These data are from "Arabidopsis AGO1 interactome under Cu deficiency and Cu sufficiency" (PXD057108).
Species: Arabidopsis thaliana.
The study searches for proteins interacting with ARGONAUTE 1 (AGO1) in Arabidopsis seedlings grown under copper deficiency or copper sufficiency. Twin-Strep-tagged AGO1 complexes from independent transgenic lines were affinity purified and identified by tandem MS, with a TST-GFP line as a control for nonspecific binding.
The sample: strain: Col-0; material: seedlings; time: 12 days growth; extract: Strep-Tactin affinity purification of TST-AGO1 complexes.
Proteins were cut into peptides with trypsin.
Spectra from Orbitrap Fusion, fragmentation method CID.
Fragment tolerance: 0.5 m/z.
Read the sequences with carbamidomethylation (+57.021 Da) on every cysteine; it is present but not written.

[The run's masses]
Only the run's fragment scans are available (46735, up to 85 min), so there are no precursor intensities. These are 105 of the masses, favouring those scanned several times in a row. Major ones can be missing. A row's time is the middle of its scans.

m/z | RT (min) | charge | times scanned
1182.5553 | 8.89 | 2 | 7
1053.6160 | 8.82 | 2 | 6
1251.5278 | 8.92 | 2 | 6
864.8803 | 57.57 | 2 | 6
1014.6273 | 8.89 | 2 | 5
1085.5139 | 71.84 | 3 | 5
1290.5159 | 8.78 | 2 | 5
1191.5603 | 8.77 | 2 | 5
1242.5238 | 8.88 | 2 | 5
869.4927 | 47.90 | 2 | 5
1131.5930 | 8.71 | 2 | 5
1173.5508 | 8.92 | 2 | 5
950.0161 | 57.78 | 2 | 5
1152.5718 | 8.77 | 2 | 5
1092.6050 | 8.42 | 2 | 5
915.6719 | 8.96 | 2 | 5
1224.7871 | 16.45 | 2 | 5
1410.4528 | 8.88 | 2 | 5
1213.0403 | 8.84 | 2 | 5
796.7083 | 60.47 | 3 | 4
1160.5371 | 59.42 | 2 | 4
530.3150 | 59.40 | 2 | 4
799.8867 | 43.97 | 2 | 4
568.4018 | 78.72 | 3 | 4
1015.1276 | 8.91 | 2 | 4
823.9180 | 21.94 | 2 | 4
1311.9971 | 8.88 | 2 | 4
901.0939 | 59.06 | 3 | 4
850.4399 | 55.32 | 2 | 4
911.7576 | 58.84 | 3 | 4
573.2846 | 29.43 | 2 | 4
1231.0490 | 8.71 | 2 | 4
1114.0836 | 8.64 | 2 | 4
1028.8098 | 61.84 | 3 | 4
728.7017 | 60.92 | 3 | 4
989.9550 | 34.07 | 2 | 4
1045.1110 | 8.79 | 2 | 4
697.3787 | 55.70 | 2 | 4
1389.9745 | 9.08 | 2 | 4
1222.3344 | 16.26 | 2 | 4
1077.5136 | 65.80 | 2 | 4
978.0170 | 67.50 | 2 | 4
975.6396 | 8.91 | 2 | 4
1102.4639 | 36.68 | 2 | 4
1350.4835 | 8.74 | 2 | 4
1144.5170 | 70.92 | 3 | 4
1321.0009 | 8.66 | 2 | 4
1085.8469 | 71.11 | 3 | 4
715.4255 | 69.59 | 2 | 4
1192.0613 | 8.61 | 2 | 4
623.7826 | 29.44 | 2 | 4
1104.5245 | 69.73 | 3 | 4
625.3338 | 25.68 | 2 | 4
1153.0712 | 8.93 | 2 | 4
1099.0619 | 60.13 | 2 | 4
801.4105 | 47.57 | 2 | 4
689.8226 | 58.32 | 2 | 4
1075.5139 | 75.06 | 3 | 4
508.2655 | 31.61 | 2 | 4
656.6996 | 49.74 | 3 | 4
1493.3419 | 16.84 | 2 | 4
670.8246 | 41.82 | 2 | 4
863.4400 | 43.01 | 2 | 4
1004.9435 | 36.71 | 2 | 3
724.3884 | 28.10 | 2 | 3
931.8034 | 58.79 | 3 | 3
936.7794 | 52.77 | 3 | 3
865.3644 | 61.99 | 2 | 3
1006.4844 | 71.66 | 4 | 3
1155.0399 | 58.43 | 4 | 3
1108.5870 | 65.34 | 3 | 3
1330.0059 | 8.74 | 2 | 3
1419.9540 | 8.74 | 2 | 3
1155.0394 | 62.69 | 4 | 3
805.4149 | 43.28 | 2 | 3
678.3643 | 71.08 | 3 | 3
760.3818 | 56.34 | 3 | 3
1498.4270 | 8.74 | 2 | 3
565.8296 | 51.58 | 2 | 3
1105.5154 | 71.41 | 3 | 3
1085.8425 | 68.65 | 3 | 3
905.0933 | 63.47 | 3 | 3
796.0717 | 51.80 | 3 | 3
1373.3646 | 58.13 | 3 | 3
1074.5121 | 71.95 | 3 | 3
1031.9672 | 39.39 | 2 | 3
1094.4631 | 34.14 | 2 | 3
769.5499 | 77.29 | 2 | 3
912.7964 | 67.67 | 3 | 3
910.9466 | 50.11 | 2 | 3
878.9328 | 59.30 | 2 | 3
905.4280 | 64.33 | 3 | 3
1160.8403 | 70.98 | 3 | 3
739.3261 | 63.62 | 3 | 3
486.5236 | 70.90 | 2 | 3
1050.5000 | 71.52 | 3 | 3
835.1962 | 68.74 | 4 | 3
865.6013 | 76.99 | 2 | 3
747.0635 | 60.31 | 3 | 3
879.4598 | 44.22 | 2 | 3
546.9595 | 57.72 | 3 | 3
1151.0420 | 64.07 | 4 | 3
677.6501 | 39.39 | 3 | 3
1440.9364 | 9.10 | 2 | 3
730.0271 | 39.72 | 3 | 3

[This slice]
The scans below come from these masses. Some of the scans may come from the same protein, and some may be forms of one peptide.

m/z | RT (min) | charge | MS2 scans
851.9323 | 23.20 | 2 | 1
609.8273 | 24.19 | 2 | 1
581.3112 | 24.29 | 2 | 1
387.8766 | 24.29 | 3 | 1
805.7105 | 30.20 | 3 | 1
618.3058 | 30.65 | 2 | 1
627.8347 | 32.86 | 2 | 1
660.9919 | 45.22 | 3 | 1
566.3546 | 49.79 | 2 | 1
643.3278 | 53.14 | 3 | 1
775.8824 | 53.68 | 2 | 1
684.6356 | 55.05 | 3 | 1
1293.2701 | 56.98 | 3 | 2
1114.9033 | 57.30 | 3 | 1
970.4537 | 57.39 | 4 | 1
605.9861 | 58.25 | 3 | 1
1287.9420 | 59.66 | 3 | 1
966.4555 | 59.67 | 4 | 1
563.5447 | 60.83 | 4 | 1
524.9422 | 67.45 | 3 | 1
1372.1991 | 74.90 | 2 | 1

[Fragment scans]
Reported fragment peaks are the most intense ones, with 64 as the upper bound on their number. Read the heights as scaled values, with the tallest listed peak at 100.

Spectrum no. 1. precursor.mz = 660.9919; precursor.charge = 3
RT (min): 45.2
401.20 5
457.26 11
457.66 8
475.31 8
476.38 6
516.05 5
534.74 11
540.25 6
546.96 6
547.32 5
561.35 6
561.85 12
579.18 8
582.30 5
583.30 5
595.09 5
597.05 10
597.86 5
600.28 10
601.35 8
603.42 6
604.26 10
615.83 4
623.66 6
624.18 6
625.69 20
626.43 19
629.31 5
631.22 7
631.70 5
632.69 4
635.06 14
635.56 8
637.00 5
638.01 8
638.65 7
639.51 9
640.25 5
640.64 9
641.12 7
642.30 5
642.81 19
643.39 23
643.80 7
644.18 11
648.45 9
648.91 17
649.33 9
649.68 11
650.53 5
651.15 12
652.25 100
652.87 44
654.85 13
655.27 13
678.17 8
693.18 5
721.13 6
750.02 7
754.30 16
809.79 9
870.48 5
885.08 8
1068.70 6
Identified fragments: 457.66 is y8++ | 475.31 is y4+ | 534.74 is b9++ | 579.18 is y10++ | 583.30 is b10++ | 640.64 is b11++ | 652.25 is y11++ | 655.27 is p-H2O+++ | 754.30 is b13++
Top candidate: RASESFFQDPNNLTQAR [80%]; or other [20%]

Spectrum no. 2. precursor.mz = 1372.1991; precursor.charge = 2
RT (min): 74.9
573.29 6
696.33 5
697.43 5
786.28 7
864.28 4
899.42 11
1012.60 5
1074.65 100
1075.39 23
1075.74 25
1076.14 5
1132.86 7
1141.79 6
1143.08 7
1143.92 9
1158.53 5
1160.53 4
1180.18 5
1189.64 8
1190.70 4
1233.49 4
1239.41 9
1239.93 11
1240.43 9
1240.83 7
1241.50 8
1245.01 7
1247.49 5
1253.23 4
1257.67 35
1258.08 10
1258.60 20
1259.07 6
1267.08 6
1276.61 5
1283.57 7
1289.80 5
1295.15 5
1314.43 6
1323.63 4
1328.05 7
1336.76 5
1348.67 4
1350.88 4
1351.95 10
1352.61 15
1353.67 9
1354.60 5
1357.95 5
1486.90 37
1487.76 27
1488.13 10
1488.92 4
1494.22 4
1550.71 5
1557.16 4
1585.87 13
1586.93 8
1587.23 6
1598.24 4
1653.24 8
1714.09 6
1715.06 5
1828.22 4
Identified fragments: 573.29 is y5+ | 899.42 is b8-H2O+ | 1012.60 is b9-H2O+ | 1074.65 is y9+ | 1158.53 is b10+ | 1189.64 is y10+ | 1190.70 is y10+ isotope | 1257.67 is b11+ | 1276.61 is y11+ | 1486.90 is y13+ | 1487.76 is y13+ isotope | 1585.87 is y14+ | 1586.93 is y14+ isotope | 1714.09 is y15+ | 1715.06 is y15+ isotope
Top candidate: SFDLPDELLQVLPSDPFEQLDVAR [90%]

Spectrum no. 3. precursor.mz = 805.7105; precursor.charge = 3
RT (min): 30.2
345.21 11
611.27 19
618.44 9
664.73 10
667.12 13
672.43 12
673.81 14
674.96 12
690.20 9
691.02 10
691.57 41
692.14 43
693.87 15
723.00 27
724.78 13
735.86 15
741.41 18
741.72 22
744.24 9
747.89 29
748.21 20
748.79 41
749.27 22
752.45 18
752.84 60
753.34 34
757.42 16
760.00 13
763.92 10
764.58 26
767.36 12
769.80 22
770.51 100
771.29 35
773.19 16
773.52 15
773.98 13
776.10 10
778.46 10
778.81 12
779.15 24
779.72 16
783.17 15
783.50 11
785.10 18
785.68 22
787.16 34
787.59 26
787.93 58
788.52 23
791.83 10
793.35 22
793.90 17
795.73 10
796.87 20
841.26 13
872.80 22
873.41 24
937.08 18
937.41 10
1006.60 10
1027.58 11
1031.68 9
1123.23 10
Identified fragments: 345.21 is y3+ | 611.27 is y5+ | 723.00 is y13++ | 741.41 is b7+ | 748.79 is y20+++ | 787.16 is b15++ | 841.26 is y7+ | 872.80 is y16++ | 937.08 is y17++
Top candidate: GLEELKANDSTGDKDDDEHVAR via the M+1 peak [50%]; or other [50%]

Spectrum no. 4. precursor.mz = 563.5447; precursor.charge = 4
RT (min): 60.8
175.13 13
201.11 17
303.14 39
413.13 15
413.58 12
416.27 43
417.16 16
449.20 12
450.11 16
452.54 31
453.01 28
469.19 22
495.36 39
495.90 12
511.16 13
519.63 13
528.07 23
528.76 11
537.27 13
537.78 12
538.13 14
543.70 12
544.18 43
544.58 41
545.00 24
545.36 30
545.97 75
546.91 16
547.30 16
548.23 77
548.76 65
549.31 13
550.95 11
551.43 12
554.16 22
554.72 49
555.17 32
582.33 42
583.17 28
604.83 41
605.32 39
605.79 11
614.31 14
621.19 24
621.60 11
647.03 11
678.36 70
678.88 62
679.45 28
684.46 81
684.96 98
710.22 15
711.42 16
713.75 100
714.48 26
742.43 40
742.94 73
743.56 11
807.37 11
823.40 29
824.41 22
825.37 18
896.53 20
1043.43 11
Identified fragments: 201.11 is b2+ | 469.19 is y4+ | 495.36 is y14+++ | 544.58 is y15+++ | 548.23 is y10++ | 582.33 is y5+ | 604.83 is y11++ | 621.19 is b5+ | 678.36 is y12++ | 684.46 is y18+++ | 742.43 is y14++ | 896.53 is b8+ | 1043.43 is b9+
Top candidate: LSYEQFGAFLGNVKDLNAHK [99%]

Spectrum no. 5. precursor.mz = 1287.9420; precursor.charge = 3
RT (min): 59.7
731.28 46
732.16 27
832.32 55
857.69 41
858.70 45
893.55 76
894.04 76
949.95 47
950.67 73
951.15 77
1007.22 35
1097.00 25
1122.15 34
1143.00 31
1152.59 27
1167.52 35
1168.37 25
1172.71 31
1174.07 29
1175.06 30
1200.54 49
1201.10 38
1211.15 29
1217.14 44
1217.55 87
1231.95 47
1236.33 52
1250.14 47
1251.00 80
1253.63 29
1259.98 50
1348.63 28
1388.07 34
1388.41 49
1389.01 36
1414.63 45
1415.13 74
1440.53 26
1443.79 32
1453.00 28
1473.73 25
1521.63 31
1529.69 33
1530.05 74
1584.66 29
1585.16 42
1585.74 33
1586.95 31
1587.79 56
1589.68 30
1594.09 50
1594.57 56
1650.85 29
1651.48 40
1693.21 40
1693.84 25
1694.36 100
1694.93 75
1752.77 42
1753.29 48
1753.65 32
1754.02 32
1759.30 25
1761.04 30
Identified fragments: 731.28 is y6+ | 732.16 is y6+ isotope | 832.32 is y7+ | 949.95 is y17++ | 1200.54 is y22++ | 1388.41 is y12+ | 1414.63 is y26++ | 1529.69 is y28++ | 1584.66 is y29-NH3++ or y29-H2O++ | 1693.21 is y31++ | 1752.77 is b32++ | 1759.30 is y32++
Top candidate: TLMMSLQDDDQNAGTTQIIAKPTPNDDDTPFQPSR [90%]

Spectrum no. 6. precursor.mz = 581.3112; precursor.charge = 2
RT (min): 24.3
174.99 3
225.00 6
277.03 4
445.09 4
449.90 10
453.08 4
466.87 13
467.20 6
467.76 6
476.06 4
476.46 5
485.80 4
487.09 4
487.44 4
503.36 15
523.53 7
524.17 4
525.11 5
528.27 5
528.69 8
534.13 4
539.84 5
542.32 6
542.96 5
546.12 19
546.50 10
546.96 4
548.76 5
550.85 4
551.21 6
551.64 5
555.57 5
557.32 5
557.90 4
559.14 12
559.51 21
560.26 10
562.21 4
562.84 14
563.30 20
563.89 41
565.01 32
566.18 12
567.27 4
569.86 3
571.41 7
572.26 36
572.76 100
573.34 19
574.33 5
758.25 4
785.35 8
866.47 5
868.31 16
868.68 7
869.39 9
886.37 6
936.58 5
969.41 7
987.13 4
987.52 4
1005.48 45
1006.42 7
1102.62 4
Identified fragments: 174.99 is y1+ | 277.03 is b2-NH3+ | 503.36 is y9++ | 572.76 is p-H2O++ | 785.35 is b7+ | 868.31 is y8+ | 886.37 is b8+ | 969.41 is b9-H2O+ | 1005.48 is y9+ | 1006.42 is y9+ isotope
Top candidate: RHSVSFATTR [98%]

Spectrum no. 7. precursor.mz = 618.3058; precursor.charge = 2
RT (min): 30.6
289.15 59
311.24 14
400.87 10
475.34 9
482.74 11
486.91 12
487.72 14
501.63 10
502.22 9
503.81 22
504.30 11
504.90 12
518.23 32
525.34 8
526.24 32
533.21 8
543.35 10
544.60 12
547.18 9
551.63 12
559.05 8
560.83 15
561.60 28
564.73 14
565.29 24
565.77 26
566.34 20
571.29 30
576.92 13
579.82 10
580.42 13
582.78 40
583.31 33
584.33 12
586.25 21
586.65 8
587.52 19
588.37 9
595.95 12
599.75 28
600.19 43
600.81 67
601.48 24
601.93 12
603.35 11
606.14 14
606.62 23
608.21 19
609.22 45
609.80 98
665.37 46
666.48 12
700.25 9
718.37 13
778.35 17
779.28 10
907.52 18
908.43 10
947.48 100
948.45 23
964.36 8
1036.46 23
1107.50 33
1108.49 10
Identified fragments: 289.15 is y2+ | 311.24 is b3-H2O+ | 518.23 is y5+ | 543.35 is a5+ | 571.29 is b5+ | 609.22 is p-H2O++ | 665.37 is y6+ | 666.48 is y6+ isotope | 718.37 is b6+ | 778.35 is y7+ | 779.28 is y7+ isotope | 907.52 is y8+ | 908.43 is y8+ isotope | 947.48 is b9+ | 948.45 is b9+ isotope | 1036.46 is y9+ | 1107.50 is y10+ | 1108.49 is y10+ isotope
Top candidate: KAEEIFGGDNR [99%]

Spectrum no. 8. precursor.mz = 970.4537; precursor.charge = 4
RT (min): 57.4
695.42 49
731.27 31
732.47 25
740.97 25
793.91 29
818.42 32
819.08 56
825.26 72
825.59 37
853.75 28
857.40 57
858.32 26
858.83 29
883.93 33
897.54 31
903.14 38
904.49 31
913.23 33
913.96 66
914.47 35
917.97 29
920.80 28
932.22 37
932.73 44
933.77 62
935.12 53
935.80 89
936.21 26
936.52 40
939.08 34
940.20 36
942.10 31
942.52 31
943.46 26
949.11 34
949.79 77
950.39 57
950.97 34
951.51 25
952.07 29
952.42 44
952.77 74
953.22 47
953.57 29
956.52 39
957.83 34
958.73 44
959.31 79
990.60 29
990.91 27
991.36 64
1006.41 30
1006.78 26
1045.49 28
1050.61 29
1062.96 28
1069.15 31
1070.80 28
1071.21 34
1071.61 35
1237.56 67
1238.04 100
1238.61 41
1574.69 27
Identified fragments: 731.27 is y6+ | 793.91 is y14++ | 933.77 is b17++ | 936.52 is b8+ | 949.79 is y17++ | 990.60 is b18++ | 1006.41 is y18++ | 1045.49 is y9-NH3+ | 1070.80 is y19++ | 1574.69 is b29++
Top candidate: TLM(ox)MSLQDDDQNAGTTQIIAKPTPNDDDTPFQPSR via the M+1 peak [70%]; or other [30%]

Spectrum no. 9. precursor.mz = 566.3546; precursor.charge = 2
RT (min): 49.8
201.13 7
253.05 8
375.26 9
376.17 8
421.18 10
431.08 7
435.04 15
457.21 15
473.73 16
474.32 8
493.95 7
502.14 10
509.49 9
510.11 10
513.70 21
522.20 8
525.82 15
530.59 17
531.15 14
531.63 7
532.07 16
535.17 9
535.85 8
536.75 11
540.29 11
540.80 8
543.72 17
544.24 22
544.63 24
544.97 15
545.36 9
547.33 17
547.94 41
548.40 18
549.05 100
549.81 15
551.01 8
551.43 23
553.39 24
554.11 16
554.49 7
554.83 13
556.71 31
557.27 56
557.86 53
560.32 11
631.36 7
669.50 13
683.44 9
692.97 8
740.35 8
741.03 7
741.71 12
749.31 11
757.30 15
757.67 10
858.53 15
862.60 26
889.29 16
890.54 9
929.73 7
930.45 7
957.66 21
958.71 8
Identified fragments: 253.05 is b2-NH3+ | 375.26 is y3+ | 510.11 is y8++ | 557.27 is p-H2O++ | 749.31 is y6+ | 757.67 is b6+ | 858.53 is b7+ | 862.60 is y7+ | 929.73 is a8+ | 957.66 is b8+ | 958.71 is b8+ isotope
Top candidate: LRLNFITVR [99%]

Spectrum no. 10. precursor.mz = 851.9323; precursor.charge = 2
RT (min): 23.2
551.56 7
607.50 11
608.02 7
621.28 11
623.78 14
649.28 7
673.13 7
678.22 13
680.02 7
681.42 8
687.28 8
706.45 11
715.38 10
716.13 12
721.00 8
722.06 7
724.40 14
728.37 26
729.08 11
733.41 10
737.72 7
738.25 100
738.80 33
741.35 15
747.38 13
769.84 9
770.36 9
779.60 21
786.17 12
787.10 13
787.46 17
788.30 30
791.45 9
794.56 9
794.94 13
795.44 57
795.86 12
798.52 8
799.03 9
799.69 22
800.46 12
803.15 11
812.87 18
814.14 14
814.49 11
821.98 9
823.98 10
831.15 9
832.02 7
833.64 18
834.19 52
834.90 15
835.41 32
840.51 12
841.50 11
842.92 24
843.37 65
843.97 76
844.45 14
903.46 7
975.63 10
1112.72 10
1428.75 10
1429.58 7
Identified fragments: 551.56 is b5-H2O+ | 715.38 is b6-NH3+ | 728.37 is y6+ | 738.25 is y12++ | 842.92 is p-H2O++ | 843.37 is y7+ | 975.63 is b8+ | 1112.72 is b9+ | 1428.75 is b12+ | 1429.58 is b12+ isotope
Top candidate: ARDLLYKDHNSDQK [90%]

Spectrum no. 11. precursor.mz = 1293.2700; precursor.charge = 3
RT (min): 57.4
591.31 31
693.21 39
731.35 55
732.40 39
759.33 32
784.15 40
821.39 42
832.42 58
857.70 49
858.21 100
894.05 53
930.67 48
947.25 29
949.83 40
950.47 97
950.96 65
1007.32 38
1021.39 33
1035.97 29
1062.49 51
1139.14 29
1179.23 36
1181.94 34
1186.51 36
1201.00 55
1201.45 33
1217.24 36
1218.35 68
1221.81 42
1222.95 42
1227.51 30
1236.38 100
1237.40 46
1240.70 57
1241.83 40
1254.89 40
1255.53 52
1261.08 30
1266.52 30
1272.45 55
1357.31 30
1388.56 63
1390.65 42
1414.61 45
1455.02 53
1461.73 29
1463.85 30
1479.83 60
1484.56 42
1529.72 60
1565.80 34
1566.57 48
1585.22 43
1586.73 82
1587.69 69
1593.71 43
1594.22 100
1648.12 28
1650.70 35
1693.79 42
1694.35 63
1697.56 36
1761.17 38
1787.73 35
Identified fragments: 731.35 is y6+ | 821.39 is b7+ | 832.42 is y7+ | 949.83 is y17++ | 1062.49 is y9+ | 1266.52 is a11+ | 1388.56 is y12+ | 1414.61 is y26++ | 1461.73 is b13-H2O+ | 1586.73 is y14+ | 1587.69 is y14+ isotope | 1593.71 is y29++ | 1693.79 is y31++
Top candidate: TLMM(ox)SLQDDDQNAGTTQIIAKPTPNDDDTPFQPSR [50%]; or TLM(ox)MSLQDDDQNAGTTQIIAKPTPNDDDTPFQPSR [40%]

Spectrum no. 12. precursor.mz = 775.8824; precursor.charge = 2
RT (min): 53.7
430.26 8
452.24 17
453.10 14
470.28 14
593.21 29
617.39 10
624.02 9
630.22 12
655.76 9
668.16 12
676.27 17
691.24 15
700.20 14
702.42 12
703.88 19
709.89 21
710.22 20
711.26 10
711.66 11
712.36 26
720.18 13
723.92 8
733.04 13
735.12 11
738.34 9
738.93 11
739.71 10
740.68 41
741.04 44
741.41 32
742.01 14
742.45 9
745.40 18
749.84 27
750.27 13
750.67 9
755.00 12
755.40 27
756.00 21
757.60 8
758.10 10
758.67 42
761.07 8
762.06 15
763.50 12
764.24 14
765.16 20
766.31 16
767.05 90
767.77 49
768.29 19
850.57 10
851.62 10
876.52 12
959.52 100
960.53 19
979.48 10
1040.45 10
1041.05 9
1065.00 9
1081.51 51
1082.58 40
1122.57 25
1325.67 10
Identified fragments: 452.24 is b4-H2O+ | 470.28 is b4+ | 593.21 is y5+ | 750.27 is y7-NH3+ | 767.05 is p-H2O++ | 767.77 is p-NH3++ | 1081.51 is y11+ | 1082.58 is y11+ isotope
Top candidate: QLVEAGVSSSSETEK [90%]

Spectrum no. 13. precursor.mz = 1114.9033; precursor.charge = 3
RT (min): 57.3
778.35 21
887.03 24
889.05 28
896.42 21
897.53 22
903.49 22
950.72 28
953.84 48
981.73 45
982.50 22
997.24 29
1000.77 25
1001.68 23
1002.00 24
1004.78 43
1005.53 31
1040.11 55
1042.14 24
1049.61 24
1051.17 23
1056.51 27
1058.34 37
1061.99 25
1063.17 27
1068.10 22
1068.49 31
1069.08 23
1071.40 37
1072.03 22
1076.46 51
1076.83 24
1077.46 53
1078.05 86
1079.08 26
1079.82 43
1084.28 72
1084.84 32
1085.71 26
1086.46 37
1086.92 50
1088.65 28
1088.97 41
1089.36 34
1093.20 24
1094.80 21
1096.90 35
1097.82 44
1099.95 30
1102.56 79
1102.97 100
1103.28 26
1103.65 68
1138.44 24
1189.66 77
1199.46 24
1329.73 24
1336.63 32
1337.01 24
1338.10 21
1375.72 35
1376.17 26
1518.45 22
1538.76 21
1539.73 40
Identified fragments: 778.35 is y8+ | 953.84 is b16++ | 1068.49 is b9-H2O+ or b18-H2O++ | 1071.40 is y21++ | 1077.46 is b18++ | 1086.46 is b9+ | 1102.56 is y12+ | 1189.66 is y13+ | 1329.73 is b11+ | 1336.63 is y14+ | 1538.76 is y16+
Top candidate: DLLYKDHNSDQKFSITTFSPAGVAITSTGTK [90%]

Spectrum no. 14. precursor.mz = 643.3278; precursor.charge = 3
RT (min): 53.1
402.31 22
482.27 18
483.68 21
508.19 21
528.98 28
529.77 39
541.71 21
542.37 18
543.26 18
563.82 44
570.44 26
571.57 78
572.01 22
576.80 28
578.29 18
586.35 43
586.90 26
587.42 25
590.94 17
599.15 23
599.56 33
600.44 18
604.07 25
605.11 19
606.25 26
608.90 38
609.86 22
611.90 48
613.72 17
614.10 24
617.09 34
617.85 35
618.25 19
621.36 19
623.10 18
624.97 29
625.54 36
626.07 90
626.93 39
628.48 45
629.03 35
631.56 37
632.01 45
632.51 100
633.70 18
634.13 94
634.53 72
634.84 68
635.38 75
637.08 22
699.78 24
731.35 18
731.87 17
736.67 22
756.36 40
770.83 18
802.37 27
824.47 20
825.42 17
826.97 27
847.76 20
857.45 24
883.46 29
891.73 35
Identified fragments: 482.27 is b9++ | 563.82 is b10++ | 599.56 is b11++ | 621.36 is y10++ | 731.35 is y6+ | 802.37 is y7+ | 826.97 is b15++ | 857.45 is y15++ | 891.73 is b16++
Top candidate: LTSKADAFEYADQVLEK [90%]

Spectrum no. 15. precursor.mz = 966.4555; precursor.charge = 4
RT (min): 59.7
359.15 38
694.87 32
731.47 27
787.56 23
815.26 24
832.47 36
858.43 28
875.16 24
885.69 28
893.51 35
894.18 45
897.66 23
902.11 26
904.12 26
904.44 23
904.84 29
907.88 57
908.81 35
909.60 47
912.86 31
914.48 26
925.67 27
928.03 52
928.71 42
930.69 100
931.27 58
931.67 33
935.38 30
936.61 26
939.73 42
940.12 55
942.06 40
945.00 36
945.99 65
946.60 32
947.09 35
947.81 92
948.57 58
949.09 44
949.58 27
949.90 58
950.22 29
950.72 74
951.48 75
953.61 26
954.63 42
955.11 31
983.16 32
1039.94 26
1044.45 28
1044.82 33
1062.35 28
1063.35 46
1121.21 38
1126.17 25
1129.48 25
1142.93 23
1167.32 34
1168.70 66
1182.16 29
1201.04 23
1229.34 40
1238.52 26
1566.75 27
Identified fragments: 359.15 is y3+ | 694.87 is y12++ | 731.47 is y6+ | 787.56 is b7-H2O+ | 832.47 is y7+ | 893.51 is y16++ | 904.84 is y25+++ | 949.90 is y17++ | 1044.45 is y9-H2O+ | 1121.21 is y20++ | 1129.48 is y31+++ or b21-H2O++
Top candidate: TLMMSLQDDDQNAGTTQIIAKPTPNDDDTPFQPSR via the M+1 peak [80%]; or other [20%]

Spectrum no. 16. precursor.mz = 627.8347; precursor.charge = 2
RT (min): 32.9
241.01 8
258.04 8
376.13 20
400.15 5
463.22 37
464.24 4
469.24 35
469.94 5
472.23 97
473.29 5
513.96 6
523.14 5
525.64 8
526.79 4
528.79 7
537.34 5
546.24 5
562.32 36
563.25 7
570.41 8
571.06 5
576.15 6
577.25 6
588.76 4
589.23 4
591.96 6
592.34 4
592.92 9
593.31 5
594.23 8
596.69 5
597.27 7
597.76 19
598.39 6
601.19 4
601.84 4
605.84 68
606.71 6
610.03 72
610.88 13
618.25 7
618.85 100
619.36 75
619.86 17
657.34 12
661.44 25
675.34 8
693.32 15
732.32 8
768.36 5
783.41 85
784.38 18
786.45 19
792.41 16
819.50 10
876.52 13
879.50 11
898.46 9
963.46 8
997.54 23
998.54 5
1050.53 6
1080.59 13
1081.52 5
Identified fragments: 258.04 is b2+ | 469.24 is y3+ | 472.23 is b4+ | 473.29 is b4+ isotope | 618.85 is p-H2O++ | 657.34 is b6+ | 768.36 is b7-H2O+ | 783.41 is y6+ | 784.38 is y6+ isotope | 786.45 is b7+ | 898.46 is y7+ | 997.54 is y8+ | 998.54 is y8+ isotope | 1080.59 is b9+ | 1081.52 is b9+ isotope
Top candidate: TRVDGKEFFR [99%]

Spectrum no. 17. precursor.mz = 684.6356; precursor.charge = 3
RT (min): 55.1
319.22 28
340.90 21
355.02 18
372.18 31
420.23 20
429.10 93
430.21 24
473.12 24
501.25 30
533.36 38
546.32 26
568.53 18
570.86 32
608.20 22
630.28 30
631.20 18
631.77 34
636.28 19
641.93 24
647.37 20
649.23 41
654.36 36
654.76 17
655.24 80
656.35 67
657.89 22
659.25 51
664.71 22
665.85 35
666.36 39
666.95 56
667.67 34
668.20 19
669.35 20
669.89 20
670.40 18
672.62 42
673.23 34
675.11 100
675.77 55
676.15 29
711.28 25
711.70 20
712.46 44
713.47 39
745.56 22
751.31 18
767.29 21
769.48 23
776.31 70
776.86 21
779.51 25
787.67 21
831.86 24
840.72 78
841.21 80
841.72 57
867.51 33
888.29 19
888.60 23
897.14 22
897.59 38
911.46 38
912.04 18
Identified fragments: 319.22 is y3+ | 372.18 is b3+ | 420.23 is y4+ | 501.25 is b4+ | 533.36 is y5+ | 630.28 is b5+ | 647.37 is y13++ | 711.70 is y14++ | 776.31 is y15++ | 841.21 is y16++ | 867.51 is b16++ | 888.29 is b7+ | 897.59 is y17++
Top candidate: (ac)-SEIEEEEEEGSASAITGSR [99%]

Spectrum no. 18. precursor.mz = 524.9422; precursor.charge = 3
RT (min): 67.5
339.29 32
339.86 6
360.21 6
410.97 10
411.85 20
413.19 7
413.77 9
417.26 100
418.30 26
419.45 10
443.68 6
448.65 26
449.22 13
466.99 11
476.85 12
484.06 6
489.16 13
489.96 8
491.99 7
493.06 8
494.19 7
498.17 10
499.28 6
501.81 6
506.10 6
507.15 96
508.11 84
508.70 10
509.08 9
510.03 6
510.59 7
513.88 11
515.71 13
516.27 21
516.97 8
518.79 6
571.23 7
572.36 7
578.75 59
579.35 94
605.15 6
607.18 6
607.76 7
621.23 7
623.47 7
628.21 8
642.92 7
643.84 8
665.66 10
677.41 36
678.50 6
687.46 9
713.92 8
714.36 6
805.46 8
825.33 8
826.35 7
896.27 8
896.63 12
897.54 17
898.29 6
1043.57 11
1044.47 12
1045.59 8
Against scan 4, the neutral mass is about 678.34 Da lighter. Shared peaks include scan 4's b5+, b8+ and b9+. Moved by the same mass, divided by the ion's charge: that scan's y12++ to 339.29 (y6++ here).
Identified fragments: 339.29 is y6++ | 360.21 is y3+ | 413.19 is b7++ | 417.26 is y4+ | 418.30 is y4+ isotope | 448.65 is b8++ | 476.85 is y9++ | 578.75 is b10++ | 621.23 is b5+ | 677.41 is y6+ | 678.50 is y6+ isotope | 713.92 is b13++ | 805.46 is y8+ | 825.33 is b7+ | 896.63 is b8+ | 1043.57 is b9+
Top candidate: LSYEQFGAFLGNVK [99%]

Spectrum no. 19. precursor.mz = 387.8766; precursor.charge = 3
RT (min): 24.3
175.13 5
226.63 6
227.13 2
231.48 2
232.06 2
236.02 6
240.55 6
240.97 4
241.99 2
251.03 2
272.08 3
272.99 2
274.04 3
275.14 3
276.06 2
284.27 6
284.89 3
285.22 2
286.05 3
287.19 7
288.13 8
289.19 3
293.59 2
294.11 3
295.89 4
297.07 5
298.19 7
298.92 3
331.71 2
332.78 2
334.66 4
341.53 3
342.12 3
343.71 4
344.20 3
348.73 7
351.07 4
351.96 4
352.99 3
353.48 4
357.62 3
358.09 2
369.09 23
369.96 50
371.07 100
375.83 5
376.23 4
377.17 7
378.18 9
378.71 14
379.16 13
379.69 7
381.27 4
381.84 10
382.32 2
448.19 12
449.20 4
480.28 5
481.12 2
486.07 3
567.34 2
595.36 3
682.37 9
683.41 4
Identified fragments: 175.13 is y1+ | 294.11 is b2+ | 298.19 is y5++ | 377.17 is y3+ | 381.27 is b3+ | 381.84 is p-H2O+++ | 448.19 is y4+ | 449.20 is y4+ isotope | 480.28 is b4+ | 481.12 is b4+ isotope | 567.34 is b5+ | 595.36 is y5+ | 682.37 is y6+ | 683.41 is y6+ isotope
Top candidate: RHSVSFATTR [99%]

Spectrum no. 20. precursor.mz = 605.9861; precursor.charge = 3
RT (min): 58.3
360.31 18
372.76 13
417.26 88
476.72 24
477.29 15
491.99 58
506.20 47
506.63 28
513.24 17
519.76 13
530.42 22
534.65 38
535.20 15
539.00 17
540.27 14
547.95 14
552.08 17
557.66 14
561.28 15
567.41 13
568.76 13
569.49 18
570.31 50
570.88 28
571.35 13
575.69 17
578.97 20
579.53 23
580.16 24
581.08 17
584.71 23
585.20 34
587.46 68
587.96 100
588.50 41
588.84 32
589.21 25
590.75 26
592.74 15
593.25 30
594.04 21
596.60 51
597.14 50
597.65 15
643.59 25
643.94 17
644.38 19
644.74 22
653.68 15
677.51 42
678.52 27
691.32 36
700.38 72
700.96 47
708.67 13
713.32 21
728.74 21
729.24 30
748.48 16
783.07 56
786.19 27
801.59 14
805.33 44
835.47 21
Against scan 18, the neutral mass is about 243.13 Da heavier. Shared peaks include that scan's y3+, y4+, y6+, y8+ and y9++. Moved by the same mass, divided by the ion's charge: that scan's b7++ to 534.65 (b9++ here), b8++ to 570.31 (b10++ here), b10++ to 700.38 (b12++ here), b13++ to 835.47 (b15++ here).
Identified fragments: 360.31 is y3+ | 417.26 is y4+ | 476.72 is y9++ | 506.20 is b8++ | 530.42 is y5+ | 534.65 is b9++ | 570.31 is b10++ | 643.94 is b11++ | 677.51 is y6+ | 700.38 is b12++ | 748.48 is y7+ | 786.19 is b14++ | 805.33 is y8+ | 835.47 is b15++
Top candidate: SRLSYEQFGAFLGNVK [99%]

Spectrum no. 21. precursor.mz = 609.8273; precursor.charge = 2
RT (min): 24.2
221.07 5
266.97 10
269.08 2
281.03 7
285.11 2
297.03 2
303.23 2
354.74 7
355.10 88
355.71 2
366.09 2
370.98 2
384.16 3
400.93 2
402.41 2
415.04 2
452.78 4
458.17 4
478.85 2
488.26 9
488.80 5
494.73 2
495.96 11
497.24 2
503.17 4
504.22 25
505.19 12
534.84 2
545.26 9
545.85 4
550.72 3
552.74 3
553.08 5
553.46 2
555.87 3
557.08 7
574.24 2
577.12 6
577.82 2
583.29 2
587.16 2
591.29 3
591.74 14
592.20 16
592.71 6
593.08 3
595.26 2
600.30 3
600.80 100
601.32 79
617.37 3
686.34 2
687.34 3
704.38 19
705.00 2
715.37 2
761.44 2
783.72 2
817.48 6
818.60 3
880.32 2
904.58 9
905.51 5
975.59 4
Identified fragments: 297.03 is b3-H2O+ | 303.23 is y2+ | 384.16 is b4-H2O+ | 488.26 is y9++ | 497.24 is b5-H2O+ | 503.17 is y4+ | 545.26 is y10++ | 600.30 is y5-NH3+ | 600.80 is p-H2O++ | 617.37 is y5+ | 687.34 is y6-NH3+ | 704.38 is y6+ | 904.58 is y8+ | 905.51 is y8+ isotope | 975.59 is y9+
Top candidate: ENASLSNTVKR [99%]

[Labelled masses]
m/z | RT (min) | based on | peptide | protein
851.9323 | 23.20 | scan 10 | ARDLLYKDHNSDQK | VDAC1
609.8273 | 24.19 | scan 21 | ENASLSNTVKR | At4g15545
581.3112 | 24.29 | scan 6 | RHSVSFATTR | At4g15545
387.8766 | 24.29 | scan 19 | RHSVSFATTR | At4g15545
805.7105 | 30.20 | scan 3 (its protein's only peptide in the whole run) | GLEELKANDSTGDKDDDEHVAR via the M+1 peak (only a guess) | NAI2, if the peptide is right (rests on one peptide)
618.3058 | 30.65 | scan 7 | KAEEIFGGDNR | At4g15545
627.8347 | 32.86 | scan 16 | TRVDGKEFFR | At4g15545
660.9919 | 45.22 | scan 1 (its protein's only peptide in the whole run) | RASESFFQDPNNLTQAR (uncertain) | SLK2, if the peptide is right (rests on one peptide)
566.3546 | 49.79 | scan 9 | LRLNFITVR | At1g54780
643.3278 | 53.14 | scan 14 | LTSKADAFEYADQVLEK | At1g54780
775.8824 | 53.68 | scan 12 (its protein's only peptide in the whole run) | QLVEAGVSSSSETEK | Elongation factor-like 1 (A0A654F9U8) (rests on one peptide)
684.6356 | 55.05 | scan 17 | (ac)-SEIEEEEEEGSASAITGSR | At4g15545
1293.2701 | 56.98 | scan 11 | TLMM(ox)SLQDDDQNAGTTQIIAKPTPNDDDTPFQPSR (site uncertain) | At4g15545
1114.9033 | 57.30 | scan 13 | DLLYKDHNSDQKFSITTFSPAGVAITSTGTK | VDAC1
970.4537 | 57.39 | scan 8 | TLM(ox)MSLQDDDQNAGTTQIIAKPTPNDDDTPFQPSR via the M+1 peak (uncertain) | At4g15545, if the peptide is right
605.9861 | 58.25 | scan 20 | SRLSYEQFGAFLGNVK | At4g15545
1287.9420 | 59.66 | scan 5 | TLMMSLQDDDQNAGTTQIIAKPTPNDDDTPFQPSR | At4g15545
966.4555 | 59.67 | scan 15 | TLMMSLQDDDQNAGTTQIIAKPTPNDDDTPFQPSR via the M+1 peak (uncertain) | At4g15545, if the peptide is right
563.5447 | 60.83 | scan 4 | LSYEQFGAFLGNVKDLNAHK | At4g15545
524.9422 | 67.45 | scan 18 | LSYEQFGAFLGNVK | At4g15545
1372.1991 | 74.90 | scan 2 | SFDLPDELLQVLPSDPFEQLDVAR | At4g15545

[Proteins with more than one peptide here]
- Scans 2, 4, 5, 6, 7, 11, 16, 17, 18, 19, 20 and 21: 10 peptides of Uncharacterized protein At4g15545 (At4g15545, Q93W28). These scans cover residues 2-44, 110-120, 134-168, 238-247, 269-278, 282-303 and 312-322 of its 337 residues. Scans 8 and 15 may belong here too.
- Scans 9 and 14: 2 peptides of UPF0603 protein At1g54780, chloroplastic (At1g54780, Q9ZVL6). These scans cover residues 128-136 and 138-154 of its 285 residues.
- Scans 10 and 13: 2 peptides of Mitochondrial outer membrane protein porin 1 (VDAC1, Q9SRH5). These scans cover residues 15-47 of its 276 residues.